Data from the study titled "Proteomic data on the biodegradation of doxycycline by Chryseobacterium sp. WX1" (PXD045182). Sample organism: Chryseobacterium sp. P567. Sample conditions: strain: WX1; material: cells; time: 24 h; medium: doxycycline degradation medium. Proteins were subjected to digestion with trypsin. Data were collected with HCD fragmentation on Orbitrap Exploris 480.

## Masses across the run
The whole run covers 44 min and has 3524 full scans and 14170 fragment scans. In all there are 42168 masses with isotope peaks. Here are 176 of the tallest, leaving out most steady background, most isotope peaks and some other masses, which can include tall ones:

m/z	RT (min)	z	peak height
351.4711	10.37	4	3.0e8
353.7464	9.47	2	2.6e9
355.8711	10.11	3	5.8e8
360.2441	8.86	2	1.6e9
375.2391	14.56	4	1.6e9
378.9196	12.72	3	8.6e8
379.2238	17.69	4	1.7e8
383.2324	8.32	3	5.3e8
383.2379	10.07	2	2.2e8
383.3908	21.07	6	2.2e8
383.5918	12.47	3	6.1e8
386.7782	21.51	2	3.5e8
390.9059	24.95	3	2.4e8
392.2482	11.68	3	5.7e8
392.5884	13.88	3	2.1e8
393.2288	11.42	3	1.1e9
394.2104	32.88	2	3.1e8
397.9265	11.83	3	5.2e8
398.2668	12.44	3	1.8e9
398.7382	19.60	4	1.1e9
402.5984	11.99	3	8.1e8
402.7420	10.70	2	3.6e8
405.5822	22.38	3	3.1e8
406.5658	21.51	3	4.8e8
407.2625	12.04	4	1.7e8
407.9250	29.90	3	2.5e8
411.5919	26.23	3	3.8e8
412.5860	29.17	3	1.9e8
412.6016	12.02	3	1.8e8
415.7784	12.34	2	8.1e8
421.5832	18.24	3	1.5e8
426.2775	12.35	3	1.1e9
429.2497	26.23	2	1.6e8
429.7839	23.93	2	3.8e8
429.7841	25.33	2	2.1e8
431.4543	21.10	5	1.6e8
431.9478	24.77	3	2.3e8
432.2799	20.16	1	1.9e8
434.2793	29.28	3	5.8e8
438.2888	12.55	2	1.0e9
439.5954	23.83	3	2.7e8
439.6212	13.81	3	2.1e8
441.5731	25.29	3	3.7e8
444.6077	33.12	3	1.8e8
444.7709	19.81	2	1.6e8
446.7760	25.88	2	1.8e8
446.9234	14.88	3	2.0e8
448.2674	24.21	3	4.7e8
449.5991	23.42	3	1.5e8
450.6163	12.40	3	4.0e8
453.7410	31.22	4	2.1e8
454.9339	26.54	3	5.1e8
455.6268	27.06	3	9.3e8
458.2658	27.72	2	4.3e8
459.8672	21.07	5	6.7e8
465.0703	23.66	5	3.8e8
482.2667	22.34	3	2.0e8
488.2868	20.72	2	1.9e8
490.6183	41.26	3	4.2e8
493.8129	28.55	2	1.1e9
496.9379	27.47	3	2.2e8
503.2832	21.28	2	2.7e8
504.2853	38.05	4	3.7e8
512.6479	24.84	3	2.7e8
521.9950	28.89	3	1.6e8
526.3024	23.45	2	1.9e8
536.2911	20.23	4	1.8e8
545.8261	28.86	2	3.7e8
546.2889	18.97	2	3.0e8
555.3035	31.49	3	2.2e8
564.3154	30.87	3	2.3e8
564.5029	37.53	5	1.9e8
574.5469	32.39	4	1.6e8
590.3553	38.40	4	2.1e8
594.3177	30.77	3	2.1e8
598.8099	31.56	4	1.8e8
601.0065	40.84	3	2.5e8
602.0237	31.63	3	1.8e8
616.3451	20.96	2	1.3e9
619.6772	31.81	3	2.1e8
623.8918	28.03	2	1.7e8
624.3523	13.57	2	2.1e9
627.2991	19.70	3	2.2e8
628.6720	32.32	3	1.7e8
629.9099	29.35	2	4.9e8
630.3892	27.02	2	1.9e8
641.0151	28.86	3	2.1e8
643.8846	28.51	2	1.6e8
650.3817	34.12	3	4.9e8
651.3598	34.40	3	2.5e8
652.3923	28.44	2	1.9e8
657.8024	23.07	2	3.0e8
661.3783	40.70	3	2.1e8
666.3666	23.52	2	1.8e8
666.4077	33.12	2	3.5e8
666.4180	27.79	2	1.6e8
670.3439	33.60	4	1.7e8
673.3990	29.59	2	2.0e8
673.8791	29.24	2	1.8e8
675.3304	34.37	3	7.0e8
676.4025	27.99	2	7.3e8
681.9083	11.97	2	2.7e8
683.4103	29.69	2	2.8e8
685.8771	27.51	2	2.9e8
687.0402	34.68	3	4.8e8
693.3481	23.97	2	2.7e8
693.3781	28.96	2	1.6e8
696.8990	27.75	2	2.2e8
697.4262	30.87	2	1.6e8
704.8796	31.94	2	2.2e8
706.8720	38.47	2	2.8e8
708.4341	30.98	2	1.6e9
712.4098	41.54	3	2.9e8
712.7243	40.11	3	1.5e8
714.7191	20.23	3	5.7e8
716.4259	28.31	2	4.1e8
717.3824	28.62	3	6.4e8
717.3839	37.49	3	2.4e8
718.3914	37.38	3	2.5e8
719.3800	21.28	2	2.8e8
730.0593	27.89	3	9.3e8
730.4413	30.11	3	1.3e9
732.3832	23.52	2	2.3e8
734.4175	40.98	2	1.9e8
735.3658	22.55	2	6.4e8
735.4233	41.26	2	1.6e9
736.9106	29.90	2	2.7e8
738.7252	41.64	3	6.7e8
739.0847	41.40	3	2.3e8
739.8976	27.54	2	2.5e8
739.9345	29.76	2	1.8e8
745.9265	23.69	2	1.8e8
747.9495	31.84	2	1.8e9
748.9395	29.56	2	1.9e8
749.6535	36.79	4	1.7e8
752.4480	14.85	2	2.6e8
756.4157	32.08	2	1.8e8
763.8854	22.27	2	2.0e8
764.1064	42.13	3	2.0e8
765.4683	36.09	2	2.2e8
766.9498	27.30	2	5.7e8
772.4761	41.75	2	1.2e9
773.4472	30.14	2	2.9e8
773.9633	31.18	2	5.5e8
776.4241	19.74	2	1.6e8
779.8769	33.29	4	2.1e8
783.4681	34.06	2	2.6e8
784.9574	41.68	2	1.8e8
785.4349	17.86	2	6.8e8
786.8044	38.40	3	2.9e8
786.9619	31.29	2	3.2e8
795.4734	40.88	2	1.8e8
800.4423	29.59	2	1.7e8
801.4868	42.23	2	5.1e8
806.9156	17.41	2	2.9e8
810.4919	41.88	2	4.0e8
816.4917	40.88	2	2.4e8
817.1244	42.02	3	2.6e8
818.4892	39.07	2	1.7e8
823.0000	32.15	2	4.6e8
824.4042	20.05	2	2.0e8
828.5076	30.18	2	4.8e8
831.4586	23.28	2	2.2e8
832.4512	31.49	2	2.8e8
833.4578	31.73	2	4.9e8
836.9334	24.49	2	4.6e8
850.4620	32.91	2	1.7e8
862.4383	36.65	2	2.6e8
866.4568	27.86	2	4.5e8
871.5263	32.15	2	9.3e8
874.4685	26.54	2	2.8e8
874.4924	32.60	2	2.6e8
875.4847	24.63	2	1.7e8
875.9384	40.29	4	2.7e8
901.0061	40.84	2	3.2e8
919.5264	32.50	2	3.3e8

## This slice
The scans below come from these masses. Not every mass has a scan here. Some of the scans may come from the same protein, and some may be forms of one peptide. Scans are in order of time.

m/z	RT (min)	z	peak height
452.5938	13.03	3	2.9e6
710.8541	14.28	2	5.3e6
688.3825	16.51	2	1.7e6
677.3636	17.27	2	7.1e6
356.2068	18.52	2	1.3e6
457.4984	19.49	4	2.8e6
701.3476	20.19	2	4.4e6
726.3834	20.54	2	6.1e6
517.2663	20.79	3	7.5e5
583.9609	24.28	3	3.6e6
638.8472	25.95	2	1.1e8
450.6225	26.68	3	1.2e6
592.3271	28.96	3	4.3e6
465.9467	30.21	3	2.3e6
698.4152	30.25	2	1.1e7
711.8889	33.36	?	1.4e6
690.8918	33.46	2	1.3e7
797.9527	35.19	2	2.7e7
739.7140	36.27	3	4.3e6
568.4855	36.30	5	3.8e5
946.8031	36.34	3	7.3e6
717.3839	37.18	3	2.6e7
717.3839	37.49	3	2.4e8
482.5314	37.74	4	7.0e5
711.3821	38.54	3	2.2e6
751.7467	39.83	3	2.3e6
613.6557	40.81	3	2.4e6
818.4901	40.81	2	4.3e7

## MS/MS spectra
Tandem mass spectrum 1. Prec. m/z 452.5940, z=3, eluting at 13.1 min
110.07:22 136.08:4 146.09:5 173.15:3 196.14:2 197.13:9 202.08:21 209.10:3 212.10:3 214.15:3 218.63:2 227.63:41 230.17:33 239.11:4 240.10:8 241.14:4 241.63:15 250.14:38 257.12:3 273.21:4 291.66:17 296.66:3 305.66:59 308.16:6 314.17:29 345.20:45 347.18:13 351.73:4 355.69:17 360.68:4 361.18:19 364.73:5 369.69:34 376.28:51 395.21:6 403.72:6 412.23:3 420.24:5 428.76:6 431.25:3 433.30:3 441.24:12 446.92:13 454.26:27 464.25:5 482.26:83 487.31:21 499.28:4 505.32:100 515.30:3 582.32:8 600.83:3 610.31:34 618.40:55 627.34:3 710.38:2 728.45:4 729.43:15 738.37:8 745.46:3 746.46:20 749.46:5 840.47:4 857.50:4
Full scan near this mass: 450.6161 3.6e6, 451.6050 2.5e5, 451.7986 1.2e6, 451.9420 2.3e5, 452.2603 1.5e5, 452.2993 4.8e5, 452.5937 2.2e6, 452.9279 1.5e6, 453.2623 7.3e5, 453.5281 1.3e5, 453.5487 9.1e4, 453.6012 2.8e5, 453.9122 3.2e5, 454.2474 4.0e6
Identified fragments: 376.28 = y1 +K(+229.16) | 505.32 = y2 +E | 618.40 = y3 +I | 746.46 = y4 +Q | 345.20 = b1 +(+229.16)-D | 482.26 = b2 +H | 241.63 = b2^2 | 610.31 = b3 +Q | 305.66 = b3^2 | 738.37 = b4 +Q | 369.69 = b4^2 | 487.31 = y2-18 | 728.45 = y4-18 | 729.43 = y4-17 | 364.73 = y4-18^2 | 857.50 = y5-17 | 428.76 = y5-18^2 | 464.25 = b2-18 | 296.66 = b3-18^2 | 360.68 = b4-18^2 | 361.18 = b4-17^2 | 454.26 = a2 | 582.32 = a3 | 710.38 = a4 | 446.92 = precursor-17^3 | 257.12 = int QQ | 110.07 = immonium H | 230.17 = cleaved tag
ID: (+229.16)-DHQQIEK(+229.16) (99%)
Source protein: a variant or close relative of Leucine--tRNA ligase (leuS, A0A411DI35, Chryseobacterium indologenes)

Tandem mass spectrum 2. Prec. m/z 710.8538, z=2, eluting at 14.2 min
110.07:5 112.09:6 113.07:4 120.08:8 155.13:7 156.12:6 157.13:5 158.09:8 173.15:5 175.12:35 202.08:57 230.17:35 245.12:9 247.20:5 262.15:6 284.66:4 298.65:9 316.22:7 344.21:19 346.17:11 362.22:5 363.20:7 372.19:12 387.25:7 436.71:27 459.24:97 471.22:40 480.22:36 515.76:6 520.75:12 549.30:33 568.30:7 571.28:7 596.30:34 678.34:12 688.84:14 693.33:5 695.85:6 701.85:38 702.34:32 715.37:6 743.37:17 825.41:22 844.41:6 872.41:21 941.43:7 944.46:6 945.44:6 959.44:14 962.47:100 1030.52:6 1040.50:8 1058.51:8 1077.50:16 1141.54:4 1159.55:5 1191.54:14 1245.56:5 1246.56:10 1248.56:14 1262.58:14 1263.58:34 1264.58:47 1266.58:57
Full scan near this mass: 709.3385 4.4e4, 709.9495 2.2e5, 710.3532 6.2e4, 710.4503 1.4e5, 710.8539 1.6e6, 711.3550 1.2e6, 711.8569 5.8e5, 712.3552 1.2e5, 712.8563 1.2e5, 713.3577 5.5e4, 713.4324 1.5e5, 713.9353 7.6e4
Identified fragments: 175.12 = y1 +R | 262.15 = y2 +S | 363.20 = y3 +T | 549.30 = y5 +SV | 678.34 = y6 +E | 825.41 = y7 +F | 962.47 = y8 +H | 1077.50 = y9 +D | 344.21 = b1 +(+229.16)-N | 459.24 = b2 +D | 596.30 = b3 +H | 743.37 = b4 +F | 872.41 = b5 +E | 436.71 = b5^2 | 959.44 = b6 +S | 480.22 = b6^2 | 1058.51 = b7 +V | 1159.55 = b8 +T | 158.09 = y1-17 | 245.12 = y2-17 | 346.17 = y3-17 | 944.46 = y8-18 | 945.44 = y8-17 | 941.43 = b6-18 | 471.22 = b6-18^2 | 1040.50 = b7-18 | 520.75 = b7-18^2 | 1141.54 = b8-18 | 571.28 = b8-18^2 | 316.22 = a1 | 568.30 = a3 | 715.37 = a4 | 844.41 = a5 | 1030.52 = a7 | 701.85 = precursor-18^2 | 702.34 = precursor-17^2 | 110.07 = immonium H | 112.09 = immonium R-17 | 120.08 = immonium F | 230.17 = cleaved tag
ID: (+229.16)-NDHFESVTSR (99%)
Source protein: Uncharacterized protein (EU348_14895, A0A411DQ12, Chryseobacterium indologenes)

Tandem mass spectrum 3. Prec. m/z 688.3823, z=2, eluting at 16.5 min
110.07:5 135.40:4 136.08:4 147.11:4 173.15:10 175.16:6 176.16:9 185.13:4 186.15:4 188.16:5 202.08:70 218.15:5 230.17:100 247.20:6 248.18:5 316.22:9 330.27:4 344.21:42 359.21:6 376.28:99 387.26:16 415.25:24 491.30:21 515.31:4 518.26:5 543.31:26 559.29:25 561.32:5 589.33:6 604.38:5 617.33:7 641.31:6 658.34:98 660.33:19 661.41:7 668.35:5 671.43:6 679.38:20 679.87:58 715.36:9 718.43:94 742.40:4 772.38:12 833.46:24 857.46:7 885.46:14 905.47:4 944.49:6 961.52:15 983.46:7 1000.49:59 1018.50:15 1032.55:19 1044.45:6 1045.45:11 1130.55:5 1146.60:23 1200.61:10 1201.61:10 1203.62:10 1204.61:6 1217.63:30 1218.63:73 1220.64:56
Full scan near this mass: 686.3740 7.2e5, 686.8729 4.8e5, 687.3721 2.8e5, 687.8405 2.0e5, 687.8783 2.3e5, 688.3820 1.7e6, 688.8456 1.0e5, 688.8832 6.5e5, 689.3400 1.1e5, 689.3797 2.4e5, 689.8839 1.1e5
Identified fragments: 376.28 = y1 +K(+229.16) | 604.38 = y3 +VE | 661.41 = y4 +G | 718.43 = y5 +G | 833.46 = y6 +D | 961.52 = y7 +Q | 1032.55 = y8 +A | 344.21 = b1 +(+229.16)-N | 415.25 = b2 +A | 543.31 = b3 +Q | 658.34 = b4 +D | 715.36 = b5 +G | 772.38 = b6 +G | 1000.49 = b8 +VE | 944.49 = y7-17 | 641.31 = b4-17 | 983.46 = b8-17 | 316.22 = a1 | 387.26 = a2 | 515.31 = a3 | 679.38 = precursor-18^2 | 679.87 = precursor-17^2 | 230.17 = cleaved tag
ID: (+229.16)-NAQDGGVEK(+229.16) (99%)
Source protein: Gliding motility protein GldC (AOB46_04035, A0A0N0IYH9, Chryseobacterium indologenes)

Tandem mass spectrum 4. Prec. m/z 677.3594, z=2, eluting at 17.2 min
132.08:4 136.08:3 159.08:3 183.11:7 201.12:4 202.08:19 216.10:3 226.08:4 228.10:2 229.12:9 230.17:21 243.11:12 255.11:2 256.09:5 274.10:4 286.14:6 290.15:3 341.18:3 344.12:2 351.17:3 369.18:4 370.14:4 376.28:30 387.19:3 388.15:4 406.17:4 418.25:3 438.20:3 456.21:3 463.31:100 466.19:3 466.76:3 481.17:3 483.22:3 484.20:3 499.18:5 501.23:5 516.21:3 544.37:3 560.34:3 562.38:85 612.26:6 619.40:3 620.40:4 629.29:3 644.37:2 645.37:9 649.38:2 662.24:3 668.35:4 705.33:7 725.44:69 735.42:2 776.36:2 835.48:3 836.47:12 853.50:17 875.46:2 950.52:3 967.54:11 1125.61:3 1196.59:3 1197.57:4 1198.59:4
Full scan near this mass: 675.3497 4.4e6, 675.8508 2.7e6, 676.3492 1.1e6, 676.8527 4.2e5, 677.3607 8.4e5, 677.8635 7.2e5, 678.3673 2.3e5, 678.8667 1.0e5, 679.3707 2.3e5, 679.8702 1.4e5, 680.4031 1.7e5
Identified fragments: 376.28 = y1 +K(+229.16) | 463.31 = y2 +S | 562.38 = y3 +V | 725.44 = y4 +Y | 853.50 = y5 +Q | 967.54 = y6 +N | 1125.61 = y8 +GT | 229.12 = b2 +ID | 286.14 = b3 +G | 387.19 = b4 +T | 501.23 = b5 +N | 629.29 = b6 +Q | 544.37 = y3-18 | 835.48 = y5-18 | 836.47 = y5-17 | 418.25 = y5-18^2 | 950.52 = y6-17 | 369.18 = b4-18 | 483.22 = b5-18 | 484.20 = b5-17 | 612.26 = b6-17 | 201.12 = a2 | 159.08 = int GT | 216.10 = int TN | 243.11 = int NQ | 256.09 = int DGT-18 | 274.10 = int DGT | 388.15 = int DGTN | 406.17 = int NQY | 136.08 = immonium Y | 230.17 = cleaved tag
ID: IDGTNQYVSK(+229.16) (90%)
Source protein: Leucine--tRNA ligase (leuS, A0A411DI35, Chryseobacterium indologenes)

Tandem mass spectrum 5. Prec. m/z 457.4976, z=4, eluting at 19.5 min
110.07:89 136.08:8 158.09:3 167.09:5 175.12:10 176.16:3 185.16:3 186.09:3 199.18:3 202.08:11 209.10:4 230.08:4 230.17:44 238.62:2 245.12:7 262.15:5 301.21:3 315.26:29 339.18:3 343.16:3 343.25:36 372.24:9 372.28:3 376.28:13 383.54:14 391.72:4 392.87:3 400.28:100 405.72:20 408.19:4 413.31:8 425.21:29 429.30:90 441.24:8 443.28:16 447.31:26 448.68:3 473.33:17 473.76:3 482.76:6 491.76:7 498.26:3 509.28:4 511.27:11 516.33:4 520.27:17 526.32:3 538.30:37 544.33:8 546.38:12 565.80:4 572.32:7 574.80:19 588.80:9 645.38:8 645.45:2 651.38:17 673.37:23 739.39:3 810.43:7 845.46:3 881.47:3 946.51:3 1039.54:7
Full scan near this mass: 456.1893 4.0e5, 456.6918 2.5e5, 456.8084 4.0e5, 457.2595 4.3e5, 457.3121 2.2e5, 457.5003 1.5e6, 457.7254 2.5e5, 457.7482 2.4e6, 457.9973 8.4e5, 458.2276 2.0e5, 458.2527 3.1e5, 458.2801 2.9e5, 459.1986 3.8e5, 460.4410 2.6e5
Identified fragments: 175.12 = y1 +R | 262.15 = y2 +S | 425.21 = y3 +Y | 538.30 = y4 +L | 651.38 = y5 +L | 845.46 = y7 +GH | 946.51 = y8 +T | 473.76 = y8^2 | 509.28 = y9^2 +A | 343.25 = b1 +(+229.16)-I | 400.28 = b2 +G | 544.33 = b4 +GS | 673.37 = b5 +E | 810.43 = b6 +H | 405.72 = b6^2 | 881.47 = b7 +A | 441.24 = b7^2 | 491.76 = b8^2 +T | 1039.54 = b9 +G | 520.27 = b9^2 | 588.80 = b10^2 +H | 392.87 = b10^3 | 158.09 = y1-17 | 245.12 = y2-17 | 408.19 = y3-17 | 526.32 = b4-18 | 482.76 = b8-18^2 | 511.27 = b9-18^2 | 315.26 = a1 | 372.28 = a2 | 429.30 = a3 | 516.33 = a4 | 645.38 = a5 | 209.10 = int HA | 110.07 = immonium H | 136.08 = immonium Y | 230.17 = cleaved tag
ID: (+229.16)-IGGSEHATGHLLYSR (99%)
Source protein: Leucine--tRNA ligase (leuS, A0A411DI35, Chryseobacterium indologenes)

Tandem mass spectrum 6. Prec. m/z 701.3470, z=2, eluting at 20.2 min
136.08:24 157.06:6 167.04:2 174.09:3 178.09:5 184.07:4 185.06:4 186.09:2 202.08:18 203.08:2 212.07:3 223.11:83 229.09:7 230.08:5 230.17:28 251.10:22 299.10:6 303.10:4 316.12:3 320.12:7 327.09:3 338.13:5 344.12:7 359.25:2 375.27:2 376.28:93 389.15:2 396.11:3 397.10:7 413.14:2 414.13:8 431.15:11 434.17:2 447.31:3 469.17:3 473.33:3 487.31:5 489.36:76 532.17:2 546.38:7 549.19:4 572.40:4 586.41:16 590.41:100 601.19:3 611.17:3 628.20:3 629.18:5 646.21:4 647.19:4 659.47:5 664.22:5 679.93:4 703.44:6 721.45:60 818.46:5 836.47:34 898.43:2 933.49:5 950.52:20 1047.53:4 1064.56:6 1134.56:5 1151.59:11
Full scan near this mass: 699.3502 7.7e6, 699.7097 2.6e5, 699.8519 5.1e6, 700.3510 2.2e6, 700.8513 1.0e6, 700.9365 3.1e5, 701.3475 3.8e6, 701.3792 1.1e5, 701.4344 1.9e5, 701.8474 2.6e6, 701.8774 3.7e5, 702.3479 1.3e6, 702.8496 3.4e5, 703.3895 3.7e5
Identified fragments: 376.28 = y1 +K(+229.16) | 489.36 = y2 +L | 590.41 = y3 +T | 721.45 = y4 +M | 836.47 = y5 +D | 950.52 = y6 +N | 1064.56 = y7 +N | 1151.59 = y8 +S | 251.10 = b2 +SY | 338.13 = b3 +S | 359.25 = y1-17 | 572.40 = y3-18 | 703.44 = y4-18 | 818.46 = y5-18 | 933.49 = y6-17 | 1047.53 = y7-17 | 1134.56 = y8-17 | 320.12 = b3-18 | 434.17 = b4-18 | 549.19 = b5-17 | 664.22 = b6-17 | 223.11 = a2 | 174.09 = int SN-28 | 184.07 = int SN-18 | 202.08 = int SN | 229.09 = int NN | 230.08 = int ND | 316.12 = int SNN | 344.12 = int NND | 431.15 = int SNND | 136.08 = immonium Y | 230.17 = cleaved tag
ID: SYSNNDMTLK(+229.16) (99%)
Source protein: TonB-dependent siderophore receptor (EU348_10515, A0A411DMP3, Chryseobacterium indologenes)

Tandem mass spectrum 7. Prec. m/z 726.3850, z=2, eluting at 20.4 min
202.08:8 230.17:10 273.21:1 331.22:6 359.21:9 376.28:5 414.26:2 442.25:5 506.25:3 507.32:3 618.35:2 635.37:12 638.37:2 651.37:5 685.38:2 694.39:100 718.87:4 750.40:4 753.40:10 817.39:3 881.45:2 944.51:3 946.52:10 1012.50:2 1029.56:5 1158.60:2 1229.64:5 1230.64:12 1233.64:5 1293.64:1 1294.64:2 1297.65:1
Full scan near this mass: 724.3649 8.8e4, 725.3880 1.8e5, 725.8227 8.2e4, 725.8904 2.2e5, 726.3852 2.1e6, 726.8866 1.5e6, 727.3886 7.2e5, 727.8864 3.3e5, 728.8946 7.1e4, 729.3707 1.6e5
Identified fragments: 376.28 = y1 +K(+229.16) | 507.32 = y2 +M | 635.37 = y3 +Q | 750.40 = y4 +D | 946.52 = y6 +PV | 359.21 = b1 +(+229.16)-E | 506.25 = b2 +M(+15.99) | 817.39 = b5 +PVD | 618.35 = y3-17 | 1029.56 = y7-64 | 442.25 = b2-64 | 638.37 = b4-64 | 753.40 = b5-64 | 881.45 = b6-64 | 1012.50 = b7-64 | 331.22 = a1 | 694.39 = precursor-64^2 | 230.17 = cleaved tag
ID: (+229.16)-EM(+15.99)PVDQMK(+229.16) (99%)
Source protein: Gliding motility protein GldC (AOB46_04035, A0A0N0IYH9, Chryseobacterium indologenes)

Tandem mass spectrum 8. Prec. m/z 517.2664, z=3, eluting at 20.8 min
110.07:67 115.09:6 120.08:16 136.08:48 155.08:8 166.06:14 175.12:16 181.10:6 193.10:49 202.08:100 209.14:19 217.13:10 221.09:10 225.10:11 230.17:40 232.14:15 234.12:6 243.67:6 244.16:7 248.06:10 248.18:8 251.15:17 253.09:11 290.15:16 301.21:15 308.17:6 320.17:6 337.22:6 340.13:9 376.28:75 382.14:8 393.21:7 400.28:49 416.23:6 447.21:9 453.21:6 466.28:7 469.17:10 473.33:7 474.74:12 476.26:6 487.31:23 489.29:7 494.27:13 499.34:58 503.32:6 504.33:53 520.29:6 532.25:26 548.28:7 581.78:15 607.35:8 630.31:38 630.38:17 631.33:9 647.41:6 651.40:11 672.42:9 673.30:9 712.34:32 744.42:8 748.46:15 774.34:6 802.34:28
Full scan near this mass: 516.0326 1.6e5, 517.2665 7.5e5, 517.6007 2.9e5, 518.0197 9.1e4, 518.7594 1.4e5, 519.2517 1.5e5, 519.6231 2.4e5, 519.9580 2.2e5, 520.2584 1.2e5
Identified fragments: 376.28 = y1 +K(+229.16) | 504.33 = y2 +Q | 651.40 = y3 +F | 748.46 = y4 +P | 221.09 = b2 +GY | 673.30 = b6 | 802.34 = b7 +E | 487.31 = y2-17 | 244.16 = y2-17^2 | 193.10 = a2 | 774.34 = a7 | 340.13 = int SHD | 382.14 = int HDE | 453.21 = int ISHD | 469.17 = int SHDE | 110.07 = immonium H | 120.08 = immonium F | 136.08 = immonium Y | 230.17 = cleaved tag
ID: GYISHDEPFQK(+229.16) (99%)
Source protein: Leucine--tRNA ligase (leuS, A0A411DI35, Chryseobacterium indologenes)

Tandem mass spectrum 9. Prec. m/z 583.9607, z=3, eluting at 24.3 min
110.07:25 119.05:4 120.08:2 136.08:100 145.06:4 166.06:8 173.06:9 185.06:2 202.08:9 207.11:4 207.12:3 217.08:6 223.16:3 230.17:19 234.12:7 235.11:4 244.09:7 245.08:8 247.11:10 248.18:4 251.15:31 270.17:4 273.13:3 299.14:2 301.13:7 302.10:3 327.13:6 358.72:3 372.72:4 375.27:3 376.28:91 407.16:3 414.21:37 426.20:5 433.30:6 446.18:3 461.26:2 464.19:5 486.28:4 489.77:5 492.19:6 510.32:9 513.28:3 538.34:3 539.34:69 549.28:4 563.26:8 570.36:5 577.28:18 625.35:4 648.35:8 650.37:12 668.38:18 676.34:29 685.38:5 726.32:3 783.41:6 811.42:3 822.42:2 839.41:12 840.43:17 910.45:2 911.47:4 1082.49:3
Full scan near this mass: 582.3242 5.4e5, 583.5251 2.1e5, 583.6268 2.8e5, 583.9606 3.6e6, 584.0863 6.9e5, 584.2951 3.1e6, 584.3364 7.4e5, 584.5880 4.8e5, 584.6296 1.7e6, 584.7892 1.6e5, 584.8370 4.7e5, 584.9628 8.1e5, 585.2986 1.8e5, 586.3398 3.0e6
Identified fragments: 376.28 = y1 +K(+229.16) | 539.34 = y2 +Y | 270.17 = y2^2 | 668.38 = y3 +E | 783.41 = y4 +D | 840.43 = y5 +G | 911.47 = y6 +A | 251.15 = b2 +LH | 414.21 = b3 +Y | 577.28 = b4 +Y | 676.34 = b5 +V | 839.41 = b6 +Y | 910.45 = b7 +A | 1082.49 = b9 +GD | 650.37 = y3-18 | 822.42 = y5-18 | 223.16 = a2 | 549.28 = a4 | 648.35 = a5 | 811.42 = a6 | 145.06 = int GD-28 | 173.06 = int GD | 207.11 = int YA-28 | 217.08 = int DE-28 | 235.11 = int YA | 244.09 = int AGD | 245.08 = int DE | 273.13 = int HY-28 | 299.14 = int YY-28 | 301.13 = int HY | 302.10 = int GDE | 327.13 = int YY | 407.16 = int YAGD | 426.20 = int YYV | 464.19 = int HYY | 563.26 = int HYYV | 110.07 = immonium H | 136.08 = immonium Y | 230.17 = cleaved tag
ID: LHYYVYAGDEYK(+229.16) (50%); IHYYVYAGDEYK(+229.16) (50%)
The sequence fits with Ile and with Leu.
Source protein: Uncharacterized protein (EU348_14895, A0A411DQ12, Chryseobacterium indologenes)

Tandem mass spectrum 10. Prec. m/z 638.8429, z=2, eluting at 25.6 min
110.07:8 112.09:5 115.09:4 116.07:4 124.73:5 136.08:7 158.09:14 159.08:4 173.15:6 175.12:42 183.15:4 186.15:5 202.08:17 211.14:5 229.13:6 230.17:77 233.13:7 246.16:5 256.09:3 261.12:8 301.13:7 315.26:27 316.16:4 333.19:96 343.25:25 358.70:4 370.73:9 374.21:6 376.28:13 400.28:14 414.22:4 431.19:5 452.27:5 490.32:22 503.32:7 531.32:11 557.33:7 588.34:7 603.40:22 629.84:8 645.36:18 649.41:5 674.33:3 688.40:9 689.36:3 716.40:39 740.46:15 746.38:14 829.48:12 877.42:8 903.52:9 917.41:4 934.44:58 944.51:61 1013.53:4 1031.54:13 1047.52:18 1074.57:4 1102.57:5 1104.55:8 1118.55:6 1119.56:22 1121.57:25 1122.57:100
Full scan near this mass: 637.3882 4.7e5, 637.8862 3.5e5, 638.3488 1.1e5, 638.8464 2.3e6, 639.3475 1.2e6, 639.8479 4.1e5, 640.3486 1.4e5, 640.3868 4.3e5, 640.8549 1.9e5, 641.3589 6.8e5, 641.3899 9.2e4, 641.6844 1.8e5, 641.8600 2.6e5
Identified fragments: 175.12 = y1 +R | 246.16 = y2 +A | 333.19 = y3 +S | 689.36 = y7 | 746.38 = y8 +G | 877.42 = y9 +M | 934.44 = y10 +G | 343.25 = b1 +(+229.16)-I | 400.28 = b2 +G | 531.32 = b3 +M | 588.34 = b4 +G | 645.36 = b5 +G | 716.40 = b6 +A | 829.48 = b7 +L | 944.51 = b8 +D | 1031.54 = b9 +S | 1102.57 = b10 +A | 158.09 = y1-17 | 229.13 = y2-17 | 316.16 = y3-17 | 431.19 = y4-17 | 917.41 = y10-17 | 1013.53 = b9-18 | 315.26 = a1 | 503.32 = a3 | 688.40 = a6 | 1074.57 = a10 | 629.84 = precursor-18^2 | 159.08 = int SA | 112.09 = immonium R-17 | 230.17 = cleaved tag
ID: (+229.16)-IGMGGALDSAR (90%)
Source protein: Malate dehydrogenase (EU348_04575, A0A411DJG6, Chryseobacterium indologenes)

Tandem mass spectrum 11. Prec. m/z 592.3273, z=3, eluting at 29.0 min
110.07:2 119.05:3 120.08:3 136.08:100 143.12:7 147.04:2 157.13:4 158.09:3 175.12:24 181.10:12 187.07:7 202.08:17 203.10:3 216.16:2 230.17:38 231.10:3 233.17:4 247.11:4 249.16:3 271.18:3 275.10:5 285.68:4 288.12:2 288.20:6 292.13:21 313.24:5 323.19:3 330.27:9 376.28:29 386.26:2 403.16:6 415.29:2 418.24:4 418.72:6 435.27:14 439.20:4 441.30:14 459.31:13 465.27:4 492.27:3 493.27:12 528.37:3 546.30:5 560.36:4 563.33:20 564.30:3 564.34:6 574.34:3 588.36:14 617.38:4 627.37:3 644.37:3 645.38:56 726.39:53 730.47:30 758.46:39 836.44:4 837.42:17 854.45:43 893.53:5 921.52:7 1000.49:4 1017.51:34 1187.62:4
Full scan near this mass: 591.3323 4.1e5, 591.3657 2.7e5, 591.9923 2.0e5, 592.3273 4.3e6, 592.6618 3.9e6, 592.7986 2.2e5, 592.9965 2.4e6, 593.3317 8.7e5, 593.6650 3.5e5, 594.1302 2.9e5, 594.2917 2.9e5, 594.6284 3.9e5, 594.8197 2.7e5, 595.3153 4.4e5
Identified fragments: 175.12 = y1 +R | 288.20 = y2 +I | 435.27 = y3 +F | 563.33 = y4 +Q | 726.39 = y5 +Y | 854.45 = y6 +Q | 1017.51 = y7 +Y | 1187.62 = y9 +GL | 459.31 = b2 +K(+229.16)T | 588.36 = b3 +E | 645.38 = b4 +G | 323.19 = b4^2 | 758.46 = b5 +L | 921.52 = b6 +Y | 158.09 = y1-17 | 271.18 = y2-17 | 418.24 = y3-17 | 546.30 = y4-17 | 837.42 = y6-17 | 1000.49 = y7-17 | 441.30 = b2-18 | 285.68 = b3-18^2 | 627.37 = b4-18 | 330.27 = a1 | 560.36 = a3 | 617.38 = a4 | 730.47 = a5 | 893.53 = a6 | 187.07 = int EG | 203.10 = int TE-28 | 231.10 = int TE | 288.12 = int TEG | 292.13 = int YQ | 439.20 = int YQF | 120.08 = immonium F | 136.08 = immonium Y | 230.17 = cleaved tag
ID: K(+229.16)TEGLYQYQFIR (70%); K(+229.16)TEGIYQYQFIR (30%)
The sequence fits with Ile and with Leu.
Source protein: TonB-dependent siderophore receptor (EU348_10515, A0A411DMP3, Chryseobacterium indologenes)

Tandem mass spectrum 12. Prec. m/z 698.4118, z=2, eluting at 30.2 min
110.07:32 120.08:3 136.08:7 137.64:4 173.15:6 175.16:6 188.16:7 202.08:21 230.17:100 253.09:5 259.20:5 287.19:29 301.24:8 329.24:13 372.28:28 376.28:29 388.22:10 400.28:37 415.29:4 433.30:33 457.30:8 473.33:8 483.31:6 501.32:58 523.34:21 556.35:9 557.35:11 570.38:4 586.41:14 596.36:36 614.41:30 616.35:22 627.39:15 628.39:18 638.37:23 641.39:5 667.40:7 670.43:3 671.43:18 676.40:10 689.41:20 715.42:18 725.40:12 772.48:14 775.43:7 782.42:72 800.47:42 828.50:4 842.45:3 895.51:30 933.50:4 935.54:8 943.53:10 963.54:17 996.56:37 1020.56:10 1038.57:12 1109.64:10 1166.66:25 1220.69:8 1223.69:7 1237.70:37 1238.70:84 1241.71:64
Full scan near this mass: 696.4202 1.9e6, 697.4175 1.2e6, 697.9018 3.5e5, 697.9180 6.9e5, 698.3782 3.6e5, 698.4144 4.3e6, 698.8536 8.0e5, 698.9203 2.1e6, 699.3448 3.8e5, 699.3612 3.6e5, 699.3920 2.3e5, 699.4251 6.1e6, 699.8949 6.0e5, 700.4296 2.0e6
Identified fragments: 376.28 = y1 +K(+229.16) | 433.30 = y2 +G | 596.36 = y3 +Y | 725.40 = y4 +E | 782.42 = y5 +G | 895.51 = y6 +I | 996.56 = y7 +T | 1109.64 = y8 +L | 287.19 = b1 +(+229.16)-G | 400.28 = b2 +L | 501.32 = b3 +T | 614.41 = b4 +I | 671.43 = b5 +G | 800.47 = b6 +E | 963.54 = b7 +Y | 1020.56 = b8 +G | 483.31 = b3-18 | 259.20 = a1 | 372.28 = a2 | 473.33 = a3 | 586.41 = a4 | 772.48 = a6 | 935.54 = a7 | 689.41 = precursor-18^2 | 136.08 = immonium Y | 230.17 = cleaved tag
ID: (+229.16)-GLTIGEYGK(+229.16) (90%)
Source protein: DUF1343 domain-containing protein (EU348_04140, A0A411DJ62, Chryseobacterium indologenes)

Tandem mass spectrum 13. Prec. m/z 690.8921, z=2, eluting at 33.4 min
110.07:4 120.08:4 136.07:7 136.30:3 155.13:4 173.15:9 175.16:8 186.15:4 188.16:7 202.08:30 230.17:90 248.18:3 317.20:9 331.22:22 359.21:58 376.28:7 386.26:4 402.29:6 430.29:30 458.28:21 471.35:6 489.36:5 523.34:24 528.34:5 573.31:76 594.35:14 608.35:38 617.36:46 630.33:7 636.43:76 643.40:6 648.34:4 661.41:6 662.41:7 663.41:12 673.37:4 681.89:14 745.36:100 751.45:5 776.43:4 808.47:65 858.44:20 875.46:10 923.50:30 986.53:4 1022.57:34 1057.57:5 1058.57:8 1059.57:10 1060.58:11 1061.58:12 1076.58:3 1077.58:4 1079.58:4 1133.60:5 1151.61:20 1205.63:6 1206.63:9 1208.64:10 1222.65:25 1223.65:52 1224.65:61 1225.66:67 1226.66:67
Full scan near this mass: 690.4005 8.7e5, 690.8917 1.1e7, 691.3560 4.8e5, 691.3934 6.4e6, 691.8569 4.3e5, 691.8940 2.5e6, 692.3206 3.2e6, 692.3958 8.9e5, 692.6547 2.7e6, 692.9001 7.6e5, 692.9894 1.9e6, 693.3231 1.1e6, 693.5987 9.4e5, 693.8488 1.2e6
Identified fragments: 523.34 = y2 +K(+229.16)F | 636.43 = y3 +L | 751.45 = y4 +D | 808.47 = y5 +G | 923.50 = y6 +N(+0.98) | 1022.57 = y7 +V | 359.21 = b1 +(+229.16)-E | 458.28 = b2 +V | 573.31 = b3 +N(+0.98) | 630.33 = b4 +G | 745.36 = b5 +D | 858.44 = b6 +L | 608.35 = b7^2 +K(+229.16) | 331.22 = a1 | 430.29 = a2 | 681.89 = precursor-18^2 | 471.35 = int LK(+229.16) | 643.40 = int GDLK(+229.16) | 120.08 = immonium F | 230.17 = cleaved tag
ID: (+229.16)-EVN(+0.98)GDLK(+229.16)F (99%)
Source protein: Malate dehydrogenase (EU348_04575, A0A411DJG6, Chryseobacterium indologenes)

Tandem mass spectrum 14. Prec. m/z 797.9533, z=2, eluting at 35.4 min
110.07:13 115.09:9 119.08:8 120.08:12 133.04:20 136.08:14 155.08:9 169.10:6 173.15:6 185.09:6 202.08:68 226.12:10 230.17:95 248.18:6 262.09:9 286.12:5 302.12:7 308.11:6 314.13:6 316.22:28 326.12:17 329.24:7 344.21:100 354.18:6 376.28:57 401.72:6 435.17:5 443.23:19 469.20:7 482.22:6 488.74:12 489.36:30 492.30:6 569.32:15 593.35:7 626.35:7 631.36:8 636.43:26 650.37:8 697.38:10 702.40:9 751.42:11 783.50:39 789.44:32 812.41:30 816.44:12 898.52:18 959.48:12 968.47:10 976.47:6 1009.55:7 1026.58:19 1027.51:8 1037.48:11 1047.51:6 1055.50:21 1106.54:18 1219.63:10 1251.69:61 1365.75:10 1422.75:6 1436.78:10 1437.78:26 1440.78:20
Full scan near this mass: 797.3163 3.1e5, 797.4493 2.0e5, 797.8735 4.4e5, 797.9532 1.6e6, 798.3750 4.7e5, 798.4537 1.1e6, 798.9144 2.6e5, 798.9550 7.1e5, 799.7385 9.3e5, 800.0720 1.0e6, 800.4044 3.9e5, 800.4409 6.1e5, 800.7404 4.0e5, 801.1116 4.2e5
Identified fragments: 376.28 = y1 +K(+229.16) | 489.36 = y2 +L | 636.43 = y3 +F | 783.50 = y4 +F | 898.52 = y5 +D | 1026.58 = y6 +Q | 1251.69 = y8 +PQ | 626.35 = y8^2 | 344.21 = b1 +(+229.16)-N | 569.32 = b3 +PQ | 697.38 = b4 +Q | 812.41 = b5 +D | 959.48 = b6 +F | 1106.54 = b7 +F | 1219.63 = b8 +L | 1009.55 = y6-17 | 316.22 = a1 | 789.44 = precursor-17^2 | 226.12 = int PQ | 354.18 = int PQQ | 469.20 = int PQQD | 120.08 = immonium F | 230.17 = cleaved tag
ID: (+229.16)-NPQQDFFLK(+229.16) (98%)
Source protein: DUF1343 domain-containing protein (EU348_04140, A0A411DJ62, Chryseobacterium indologenes)

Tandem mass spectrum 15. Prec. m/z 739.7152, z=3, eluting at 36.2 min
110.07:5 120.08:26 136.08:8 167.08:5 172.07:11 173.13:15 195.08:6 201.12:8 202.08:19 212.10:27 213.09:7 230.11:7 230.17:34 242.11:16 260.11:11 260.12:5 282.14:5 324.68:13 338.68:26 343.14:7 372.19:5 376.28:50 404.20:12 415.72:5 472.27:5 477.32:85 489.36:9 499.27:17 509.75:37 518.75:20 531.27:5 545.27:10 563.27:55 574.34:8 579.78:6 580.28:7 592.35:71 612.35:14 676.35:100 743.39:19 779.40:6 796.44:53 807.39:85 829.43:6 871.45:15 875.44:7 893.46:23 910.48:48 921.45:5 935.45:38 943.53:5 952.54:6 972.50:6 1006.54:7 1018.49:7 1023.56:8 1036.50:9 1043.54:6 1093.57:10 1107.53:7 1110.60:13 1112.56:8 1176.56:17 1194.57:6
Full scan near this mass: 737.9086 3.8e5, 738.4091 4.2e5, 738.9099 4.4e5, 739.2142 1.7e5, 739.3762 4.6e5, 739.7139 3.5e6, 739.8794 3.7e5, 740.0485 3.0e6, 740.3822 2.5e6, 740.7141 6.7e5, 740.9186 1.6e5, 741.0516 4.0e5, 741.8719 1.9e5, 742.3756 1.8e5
Identified fragments: 376.28 = y1 +K(+229.16) | 477.32 = y2 +T | 592.35 = y3 +D | 796.44 = y5 +GF | 910.48 = y6 +N | 1023.56 = y7 +L | 1110.60 = y8 +S | 563.27 = b3 +(+229.16)-AM(+15.99)D | 676.35 = b4 +L | 807.39 = b5 +M | 935.45 = b6 +Q | 1036.50 = b7 +T | 1107.53 = b8 +A | 1194.57 = b9 +S | 574.34 = y3-18 | 893.46 = y6-17 | 1006.54 = y7-17 | 1093.57 = y8-17 | 499.27 = b3-64 | 612.35 = b4-64 | 743.39 = b5-64 | 871.45 = b6-64 | 972.50 = b7-64 | 1018.49 = b7-18 | 1043.54 = b8-64 | 1176.56 = b9-18 | 779.40 = a5 | 172.07 = int NG | 173.13 = int SL-28 | 201.12 = int SL | 212.10 = int QT-18 | 230.11 = int QT | 242.11 = int TAS-18 | 260.11 = int MQ | 260.12 = int TAS | 372.19 = int SLNG | 120.08 = immonium F | 230.17 = cleaved tag
ID: (+229.16)-AM(+15.99)DLMQTASLNGFDTK(+229.16) (99%)
Source protein: Malate dehydrogenase (EU348_04575, A0A411DJG6, Chryseobacterium indologenes)

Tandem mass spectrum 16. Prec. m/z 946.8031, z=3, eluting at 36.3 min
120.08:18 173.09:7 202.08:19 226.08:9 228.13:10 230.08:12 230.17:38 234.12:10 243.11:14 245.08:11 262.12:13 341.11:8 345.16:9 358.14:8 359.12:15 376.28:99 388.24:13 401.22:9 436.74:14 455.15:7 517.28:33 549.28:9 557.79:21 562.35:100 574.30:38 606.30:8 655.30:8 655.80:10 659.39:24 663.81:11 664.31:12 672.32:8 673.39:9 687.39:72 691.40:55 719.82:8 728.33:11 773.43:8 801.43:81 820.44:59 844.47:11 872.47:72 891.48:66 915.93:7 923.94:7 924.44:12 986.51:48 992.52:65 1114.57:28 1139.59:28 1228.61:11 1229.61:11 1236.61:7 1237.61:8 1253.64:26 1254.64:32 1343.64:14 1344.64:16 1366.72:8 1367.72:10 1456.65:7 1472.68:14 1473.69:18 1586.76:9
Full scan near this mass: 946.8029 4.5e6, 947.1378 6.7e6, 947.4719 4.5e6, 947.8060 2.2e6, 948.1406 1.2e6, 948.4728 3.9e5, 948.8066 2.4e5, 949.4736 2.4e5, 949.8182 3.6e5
Identified fragments: 376.28 = y1 +K(+229.16) | 562.35 = y2 +W | 691.40 = y3 +E | 820.44 = y4 +E | 891.48 = y5 +A | 992.52 = y6 +T | 1139.59 = y7 +F | 1253.64 = y8 +N | 1366.72 = y9 +L | 388.24 = b2 +(+229.16)-GT | 517.28 = b3 +E | 574.30 = b4 +G | 687.39 = b5 +L | 801.43 = b6 +N | 872.47 = b7 +A | 986.51 = b8 +N | 1114.57 = b9 +Q | 1228.61 = b10 +N | 1343.64 = b11 +D | 1472.68 = b12 +E | 673.39 = y3-18 | 1236.61 = y8-17 | 659.39 = a5 | 773.43 = a6 | 844.47 = a7 | 173.09 = int TA | 228.13 = int LN | 230.08 = int ND | 234.12 = int NF-28 | 243.11 = int NQ | 245.08 = int DE | 262.12 = int NF | 341.11 = int NDE-18 | 358.14 = int QND | 359.12 = int NDE | 120.08 = immonium F | 230.17 = cleaved tag | 1229.61 = b10 13C | 1237.61 = y8-17 13C | 1254.64 = y8 13C | 1344.64 = b11 13C | 1367.72 = y9 13C | 1473.69 = b12 13C
ID: (+229.16)-GTEGLNANQNDELNFTAEEWK(+229.16) (99%)
Source protein: a variant or close relative of Leucine--tRNA ligase (leuS, A0A411DI35, Chryseobacterium indologenes)

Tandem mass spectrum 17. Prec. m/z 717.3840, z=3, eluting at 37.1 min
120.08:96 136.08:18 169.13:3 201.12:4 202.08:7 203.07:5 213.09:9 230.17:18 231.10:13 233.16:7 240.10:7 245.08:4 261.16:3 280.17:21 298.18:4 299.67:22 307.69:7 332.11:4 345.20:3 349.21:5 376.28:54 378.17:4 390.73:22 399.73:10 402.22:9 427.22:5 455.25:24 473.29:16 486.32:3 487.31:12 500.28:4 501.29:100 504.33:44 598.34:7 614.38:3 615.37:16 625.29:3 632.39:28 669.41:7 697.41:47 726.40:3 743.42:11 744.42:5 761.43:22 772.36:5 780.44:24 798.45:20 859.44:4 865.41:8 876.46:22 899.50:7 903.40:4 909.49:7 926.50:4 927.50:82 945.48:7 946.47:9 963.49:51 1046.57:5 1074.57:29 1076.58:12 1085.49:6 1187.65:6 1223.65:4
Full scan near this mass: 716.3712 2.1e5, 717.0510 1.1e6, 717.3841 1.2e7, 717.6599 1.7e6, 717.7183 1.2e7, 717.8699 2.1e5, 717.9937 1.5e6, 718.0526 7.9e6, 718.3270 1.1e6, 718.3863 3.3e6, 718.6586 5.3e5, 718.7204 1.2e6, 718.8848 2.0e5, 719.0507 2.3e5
Identified fragments: 376.28 = y1 +K(+229.16) | 504.33 = y2 +Q | 632.39 = y3 +Q | 761.43 = y4 +E | 876.46 = y5 +D | 963.49 = y6 +S | 1076.58 = y7 +L | 1223.65 = y8 +F | 345.20 = b1 +(+229.16)-N(+0.98) | 402.22 = b2 +G | 501.29 = b3 +V | 598.34 = b4 +P | 697.41 = b5 +V | 798.45 = b6 +T | 927.50 = b7 +E | 1074.57 = b8 +F | 1187.65 = b9 +L | 486.32 = y2-18 | 487.31 = y2-17 | 614.38 = y3-18 | 615.37 = y3-17 | 743.42 = y4-18 | 744.42 = y4-17 | 859.44 = y5-17 | 945.48 = y6-18 | 946.47 = y6-17 | 780.44 = b6-18 | 909.49 = b7-18 | 473.29 = a3 | 669.41 = a5 | 899.50 = a7 | 1046.57 = a8 | 201.12 = int VT | 203.07 = int SD | 213.09 = int TE-18 | 231.10 = int TE | 233.16 = int FL-28 | 245.08 = int DE | 261.16 = int FL | 280.17 = int PVT-18 | 298.18 = int PVT | 332.11 = int SDE | 378.17 = int TEF | 427.22 = int PVTE | 120.08 = immonium F | 230.17 = cleaved tag
ID: (+229.16)-N(+0.98)GVPVTEFLSDEQQK(+229.16) (99%)
Source protein: Malate dehydrogenase (EU348_04575, A0A411DJG6, Chryseobacterium indologenes)

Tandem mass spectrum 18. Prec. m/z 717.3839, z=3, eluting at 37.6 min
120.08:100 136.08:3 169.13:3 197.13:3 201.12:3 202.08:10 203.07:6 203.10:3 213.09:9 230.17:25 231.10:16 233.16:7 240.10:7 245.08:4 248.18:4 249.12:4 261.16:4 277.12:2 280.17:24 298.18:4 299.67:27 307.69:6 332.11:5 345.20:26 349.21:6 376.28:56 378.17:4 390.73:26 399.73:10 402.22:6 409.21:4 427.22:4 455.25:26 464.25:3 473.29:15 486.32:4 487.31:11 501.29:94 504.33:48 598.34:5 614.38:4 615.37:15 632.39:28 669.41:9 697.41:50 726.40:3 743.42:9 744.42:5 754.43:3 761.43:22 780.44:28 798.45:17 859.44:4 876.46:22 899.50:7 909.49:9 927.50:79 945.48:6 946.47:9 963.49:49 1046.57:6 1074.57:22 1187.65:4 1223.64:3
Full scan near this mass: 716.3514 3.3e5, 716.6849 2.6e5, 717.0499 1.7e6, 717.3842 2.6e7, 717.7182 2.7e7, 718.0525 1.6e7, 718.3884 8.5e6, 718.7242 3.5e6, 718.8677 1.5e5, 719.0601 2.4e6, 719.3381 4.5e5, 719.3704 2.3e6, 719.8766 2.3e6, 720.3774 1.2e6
Same precursor as scan 17. Shared peaks include scan 17's b9, y1, y2, y3, y4, y5, y6 and y8.
Identified fragments: 376.28 = y1 +K(+229.16) | 504.33 = y2 +Q | 632.39 = y3 +Q | 761.43 = y4 +E | 876.46 = y5 +D | 963.49 = y6 +S | 1223.64 = y8 +FL | 345.20 = b1 +(+229.16)-N(+0.98) | 402.22 = b2 +G | 501.29 = b3 +V | 598.34 = b4 +P | 697.41 = b5 +V | 798.45 = b6 +T | 927.50 = b7 +E | 1074.57 = b8 +F | 1187.65 = b9 +L | 486.32 = y2-18 | 487.31 = y2-17 | 614.38 = y3-18 | 615.37 = y3-17 | 743.42 = y4-18 | 859.44 = y5-17 | 945.48 = y6-18 | 946.47 = y6-17 | 780.44 = b6-18 | 909.49 = b7-18 | 473.29 = a3 | 669.41 = a5 | 899.50 = a7 | 1046.57 = a8 | 169.13 = int VP-28 | 197.13 = int VP | 201.12 = int VT | 203.07 = int SD | 203.10 = int TE-28 | 213.09 = int TE-18 | 231.10 = int TE | 233.16 = int FL-28 | 245.08 = int DE | 249.12 = int EF-28 | 261.16 = int FL | 277.12 = int EF | 280.17 = int PVT-18 | 298.18 = int PVT | 332.11 = int SDE | 378.17 = int TEF | 427.22 = int PVTE | 120.08 = immonium F | 230.17 = cleaved tag
ID: (+229.16)-N(+0.98)GVPVTEFLSDEQQK(+229.16) (99%)
Source protein: Malate dehydrogenase (EU348_04575, A0A411DJG6, Chryseobacterium indologenes)

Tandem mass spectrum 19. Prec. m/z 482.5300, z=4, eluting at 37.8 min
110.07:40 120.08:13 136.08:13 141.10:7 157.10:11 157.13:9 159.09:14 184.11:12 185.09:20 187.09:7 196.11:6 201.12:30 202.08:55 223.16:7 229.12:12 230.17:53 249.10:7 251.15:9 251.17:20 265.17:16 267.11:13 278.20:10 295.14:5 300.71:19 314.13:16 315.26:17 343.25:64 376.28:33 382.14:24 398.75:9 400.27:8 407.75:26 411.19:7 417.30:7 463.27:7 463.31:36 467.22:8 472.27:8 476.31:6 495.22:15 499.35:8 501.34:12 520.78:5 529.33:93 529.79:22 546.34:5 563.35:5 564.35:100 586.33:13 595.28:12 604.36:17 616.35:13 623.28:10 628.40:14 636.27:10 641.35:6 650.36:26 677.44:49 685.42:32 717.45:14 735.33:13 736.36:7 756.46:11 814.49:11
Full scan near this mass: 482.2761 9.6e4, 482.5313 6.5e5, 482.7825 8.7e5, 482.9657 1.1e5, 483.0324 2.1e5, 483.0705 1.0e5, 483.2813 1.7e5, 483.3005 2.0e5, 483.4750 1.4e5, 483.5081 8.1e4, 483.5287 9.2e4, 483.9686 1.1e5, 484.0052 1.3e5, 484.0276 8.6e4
Identified fragments: 376.28 = y1 +K(+229.16) | 463.31 = y2 +S | 564.35 = y3 +T | 677.44 = y4 +L | 814.49 = y5 +H | 407.75 = y5^2 | 472.27 = y6^2 +E | 529.79 = y7^2 +D | 586.33 = y8^2 +I | 650.36 = y10^2 +GA | 343.25 = b1 +(+229.16)-I | 529.33 = b2 +W | 628.40 = b3 +V | 685.42 = b4 +G | 756.46 = b5 +A | 223.16 = y2-18^2 | 546.34 = y3-18 | 398.75 = y5-18^2 | 463.27 = y6-18^2 | 520.78 = y7-18^2 | 641.35 = y10-18^2 | 315.26 = a1 | 501.34 = a2 | 157.10 = int VG | 201.12 = int ID-28 | 229.12 = int ID | 249.10 = int EH-18 | 251.15 = int HL | 267.11 = int EH | 382.14 = int DEH | 495.22 = int IDEH | 110.07 = immonium H | 159.09 = immonium W | 230.17 = cleaved tag
ID: (+229.16)-IWVGAIDEHLTSK(+229.16) (99%)
Source protein: Uracil phosphoribosyltransferase (EU348_05710, A0A411DK23, Chryseobacterium indologenes)

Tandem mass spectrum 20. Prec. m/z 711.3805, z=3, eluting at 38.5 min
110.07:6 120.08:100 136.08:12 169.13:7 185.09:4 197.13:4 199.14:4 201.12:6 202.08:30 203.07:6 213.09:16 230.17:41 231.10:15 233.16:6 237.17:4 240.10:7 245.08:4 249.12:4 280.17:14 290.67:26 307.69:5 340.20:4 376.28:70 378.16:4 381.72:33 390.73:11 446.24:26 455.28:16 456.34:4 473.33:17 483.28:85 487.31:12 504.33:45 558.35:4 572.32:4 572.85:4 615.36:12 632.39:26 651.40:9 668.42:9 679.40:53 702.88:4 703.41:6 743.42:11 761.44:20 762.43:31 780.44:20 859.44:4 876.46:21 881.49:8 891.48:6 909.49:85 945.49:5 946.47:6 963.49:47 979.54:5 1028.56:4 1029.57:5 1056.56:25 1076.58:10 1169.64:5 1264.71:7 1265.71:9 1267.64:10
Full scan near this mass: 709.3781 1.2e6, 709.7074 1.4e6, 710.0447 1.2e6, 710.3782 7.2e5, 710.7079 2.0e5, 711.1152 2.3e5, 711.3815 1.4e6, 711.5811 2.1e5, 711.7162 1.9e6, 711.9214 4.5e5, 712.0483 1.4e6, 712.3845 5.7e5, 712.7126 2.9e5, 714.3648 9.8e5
Against scan 18, the neutral mass is about 18.01 Da lighter. Shared peaks include scan 18's y1, y2, y3, y4, y5 and y6. Shifted by that mass: scan 18's b3 to 483.28, b5 to 679.40, b6 to 780.44, b7 to 909.49, b8 to 1056.56.
Identified fragments: 376.28 = y1 +K(+229.16) | 504.33 = y2 +Q | 632.39 = y3 +Q | 761.44 = y4 +E | 876.46 = y5 +D | 963.49 = y6 +S | 1076.58 = y7 +L | 483.28 = b3 +(+229.16)-N(-17.03)GV | 679.40 = b5 +PV | 780.44 = b6 +T | 909.49 = b7 +E | 1056.56 = b8 +F | 1169.64 = b9 +L | 487.31 = y2-17 | 615.36 = y3-17 | 743.42 = y4-18 | 859.44 = y5-17 | 945.49 = y6-18 | 946.47 = y6-17 | 762.43 = b6-18 | 891.48 = b7-18 | 455.28 = a3 | 651.40 = a5 | 881.49 = a7 | 1028.56 = a8 | 169.13 = int VP-28 | 197.13 = int VP | 201.12 = int VT | 203.07 = int SD | 213.09 = int TE-18 | 231.10 = int TE | 245.08 = int DE | 378.16 = int TEF | 120.08 = immonium F | 230.17 = cleaved tag | 1029.57 = a8 13C
ID: (+229.16)-N(-17.03)GVPVTEFLSDEQQK(+229.16) (70%)
Source protein: Malate dehydrogenase (EU348_04575, A0A411DJG6, Chryseobacterium indologenes), if the peptide is right

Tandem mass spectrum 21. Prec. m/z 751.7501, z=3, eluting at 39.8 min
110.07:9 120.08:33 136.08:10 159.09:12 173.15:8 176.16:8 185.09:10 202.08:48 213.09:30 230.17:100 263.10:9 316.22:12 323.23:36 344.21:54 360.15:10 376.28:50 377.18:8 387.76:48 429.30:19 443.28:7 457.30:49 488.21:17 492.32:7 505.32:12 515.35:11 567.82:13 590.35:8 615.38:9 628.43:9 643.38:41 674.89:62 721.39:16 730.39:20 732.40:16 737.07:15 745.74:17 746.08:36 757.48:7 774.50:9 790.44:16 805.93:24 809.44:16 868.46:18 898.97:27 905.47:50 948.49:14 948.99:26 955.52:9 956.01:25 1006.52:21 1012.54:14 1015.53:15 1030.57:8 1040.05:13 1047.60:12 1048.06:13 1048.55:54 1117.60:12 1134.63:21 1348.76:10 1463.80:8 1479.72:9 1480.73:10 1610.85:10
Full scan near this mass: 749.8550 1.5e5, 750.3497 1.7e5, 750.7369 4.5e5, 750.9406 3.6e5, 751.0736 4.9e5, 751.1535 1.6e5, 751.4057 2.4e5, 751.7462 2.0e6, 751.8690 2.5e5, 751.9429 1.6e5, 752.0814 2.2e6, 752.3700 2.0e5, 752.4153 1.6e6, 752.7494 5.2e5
Identified fragments: 376.28 = y1 +K(+229.16) | 323.23 = y3^2 +LR | 774.50 = y4 +E | 387.76 = y4^2 | 1047.60 = y7 +GTD | 1134.63 = y8 +S | 567.82 = y8^2 | 1348.76 = y10 +TL | 674.89 = y10^2 | 1463.80 = y11 +D | 732.40 = y11^2 | 1610.85 = y12 +F | 805.93 = y12^2 | 898.97 = y13^2 +W | 955.52 = y14^2 +L | 344.21 = b1 +(+229.16)-N | 457.30 = b2 +L | 643.38 = b3 +W | 790.44 = b4 +F | 905.47 = b5 +D | 1006.52 = b6 +T | 1479.72 = b11 | 515.35 = y2-17 | 628.43 = y3-17 | 757.48 = y4-17 | 1030.57 = y7-17 | 1117.60 = y8-17 | 316.22 = a1 | 429.30 = a2 | 615.38 = a3 | 745.74 = precursor-18^3 | 746.08 = precursor-17^3 | 263.10 = int FD | 120.08 = immonium F | 159.09 = immonium W | 230.17 = cleaved tag | 1480.73 = b11 13C
ID: (+229.16)-NLWFDTLSGTDELRK(+229.16) (99%)
Source protein: DUF1343 domain-containing protein (EU348_04140, A0A411DJ62, Chryseobacterium indologenes)

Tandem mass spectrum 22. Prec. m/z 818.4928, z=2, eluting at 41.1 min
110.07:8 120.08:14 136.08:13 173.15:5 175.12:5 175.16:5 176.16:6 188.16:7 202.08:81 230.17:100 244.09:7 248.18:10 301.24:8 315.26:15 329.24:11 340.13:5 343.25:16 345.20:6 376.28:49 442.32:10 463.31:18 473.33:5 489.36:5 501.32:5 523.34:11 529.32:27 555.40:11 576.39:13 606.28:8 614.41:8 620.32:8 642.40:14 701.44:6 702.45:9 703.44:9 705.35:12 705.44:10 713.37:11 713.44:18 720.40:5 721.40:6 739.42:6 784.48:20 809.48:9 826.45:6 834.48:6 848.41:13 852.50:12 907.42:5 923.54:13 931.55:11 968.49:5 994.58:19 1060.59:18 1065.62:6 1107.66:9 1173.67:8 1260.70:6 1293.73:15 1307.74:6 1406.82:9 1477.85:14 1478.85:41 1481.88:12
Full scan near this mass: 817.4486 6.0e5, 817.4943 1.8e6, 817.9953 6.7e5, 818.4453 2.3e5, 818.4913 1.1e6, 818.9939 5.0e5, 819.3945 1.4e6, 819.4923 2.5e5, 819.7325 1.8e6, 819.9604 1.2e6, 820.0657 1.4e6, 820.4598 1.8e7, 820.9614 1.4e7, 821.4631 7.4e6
Identified fragments: 376.28 = y1 +K(+229.16) | 463.31 = y2 +S | 576.39 = y3 +I | 705.44 = y4 +E | 852.50 = y5 +F | 923.54 = y6 +A | 994.58 = y7 +A | 1107.66 = y8 +I | 1293.73 = y10 +GE | 343.25 = b1 +(+229.16)-I | 529.32 = b3 +GE | 642.40 = b4 +I | 713.44 = b5 +A | 784.48 = b6 +A | 931.55 = b7 +F | 1060.59 = b8 +E | 1173.67 = b9 +I | 1260.70 = b10 +S | 315.26 = a1 | 501.32 = a3 | 614.41 = a4 | 809.48 = precursor-18^2 | 120.08 = immonium F | 230.17 = cleaved tag
ID: (+229.16)-IGEIAAFEISK(+229.16) (99%)
Source protein: Uracil phosphoribosyltransferase (EU348_05710, A0A411DK23, Chryseobacterium indologenes)

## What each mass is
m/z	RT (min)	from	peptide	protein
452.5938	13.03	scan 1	(+229.16)-DHQQIEK(+229.16)	a variant or close relative of leuS
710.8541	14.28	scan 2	(+229.16)-NDHFESVTSR	Uncharacterized protein (A0A411DQ12)
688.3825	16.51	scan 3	(+229.16)-NAQDGGVEK(+229.16)	Gliding motility protein GldC (A0A0N0IYH9)
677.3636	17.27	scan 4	IDGTNQYVSK(+229.16)	leuS
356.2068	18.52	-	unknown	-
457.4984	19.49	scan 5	(+229.16)-IGGSEHATGHLLYSR	leuS
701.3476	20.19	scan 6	SYSNNDMTLK(+229.16)	TonB-dependent siderophore receptor (A0A411DMP3)
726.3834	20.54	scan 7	(+229.16)-EM(+15.99)PVDQMK(+229.16)	Gliding motility protein GldC (A0A0N0IYH9)
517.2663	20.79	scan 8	GYISHDEPFQK(+229.16)	leuS
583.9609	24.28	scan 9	LHYYVYAGDEYK(+229.16) (I or L uncertain)	Uncharacterized protein (A0A411DQ12)
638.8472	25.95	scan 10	(+229.16)-IGMGGALDSAR	Malate dehydrogenase (A0A411DJG6)
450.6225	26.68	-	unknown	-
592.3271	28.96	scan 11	K(+229.16)TEGLYQYQFIR (I or L uncertain)	TonB-dependent siderophore receptor (A0A411DMP3)
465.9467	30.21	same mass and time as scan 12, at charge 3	(+229.16)-GLTIGEYGK(+229.16)	DUF1343 domain-containing protein (A0A411DJ62)
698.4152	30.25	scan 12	(+229.16)-GLTIGEYGK(+229.16)	DUF1343 domain-containing protein (A0A411DJ62)
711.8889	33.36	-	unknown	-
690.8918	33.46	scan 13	(+229.16)-EVN(+0.98)GDLK(+229.16)F	Malate dehydrogenase (A0A411DJG6)
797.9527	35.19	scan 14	(+229.16)-NPQQDFFLK(+229.16)	DUF1343 domain-containing protein (A0A411DJ62)
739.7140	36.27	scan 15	(+229.16)-AM(+15.99)DLMQTASLNGFDTK(+229.16)	Malate dehydrogenase (A0A411DJG6)
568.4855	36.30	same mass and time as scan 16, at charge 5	(+229.16)-GTEGLNANQNDELNFTAEEWK(+229.16)	a variant or close relative of leuS
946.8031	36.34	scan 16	(+229.16)-GTEGLNANQNDELNFTAEEWK(+229.16)	a variant or close relative of leuS
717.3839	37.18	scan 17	(+229.16)-N(+0.98)GVPVTEFLSDEQQK(+229.16)	Malate dehydrogenase (A0A411DJG6)
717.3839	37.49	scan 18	(+229.16)-N(+0.98)GVPVTEFLSDEQQK(+229.16)	Malate dehydrogenase (A0A411DJG6)
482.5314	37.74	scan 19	(+229.16)-IWVGAIDEHLTSK(+229.16)	Uracil phosphoribosyltransferase (A0A411DK23)
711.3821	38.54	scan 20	(+229.16)-N(-17.03)GVPVTEFLSDEQQK(+229.16) (uncertain)	Malate dehydrogenase (A0A411DJG6), if the peptide is right
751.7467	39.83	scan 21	(+229.16)-NLWFDTLSGTDELRK(+229.16)	DUF1343 domain-containing protein (A0A411DJ62)
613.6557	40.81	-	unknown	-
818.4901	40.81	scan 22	(+229.16)-IGEIAAFEISK(+229.16)	Uracil phosphoribosyltransferase (A0A411DK23)

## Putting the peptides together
- Scans 1, 4, 5, 8 and 16: 5 peptides of Leucine--tRNA ligase (leuS, A0A411DI35, Chryseobacterium indologenes) or of its close relatives.
- Scans 2 and 9: 2 peptides of Uncharacterized protein (EU348_14895, A0A411DQ12, Chryseobacterium indologenes). These scans cover residues 66-77 and 127-136 of its 157 residues.
- Scans 3 and 7: 2 peptides of Gliding motility protein GldC (AOB46_04035, A0A0N0IYH9, Chryseobacterium indologenes). These scans cover residues 24-32 and 59-66 of its 108 residues.
- Scans 6 and 11: 2 peptides of TonB-dependent siderophore receptor (EU348_10515, A0A411DMP3, Chryseobacterium indologenes). These scans cover residues 361-370 and 400-411 of its 822 residues.
- Scans 10, 13, 15, 17 and 18: 4 peptides of Malate dehydrogenase (EU348_04575, A0A411DJG6, Chryseobacterium indologenes). These scans cover residues 42-57, 141-151, 190-204 and 301-308 of its 308 residues. Scan 20 may belong here too.
- Scans 12, 14 and 21: 3 peptides of DUF1343 domain-containing protein (EU348_04140, A0A411DJ62, Chryseobacterium indologenes). These scans cover residues 201-209 and 341-364 of its 398 residues.
- Scans 19 and 22: 2 peptides of Uracil phosphoribosyltransferase (EU348_05710, A0A411DK23, Chryseobacterium indologenes). These scans cover residues 38-48 and 183-195 of its 216 residues.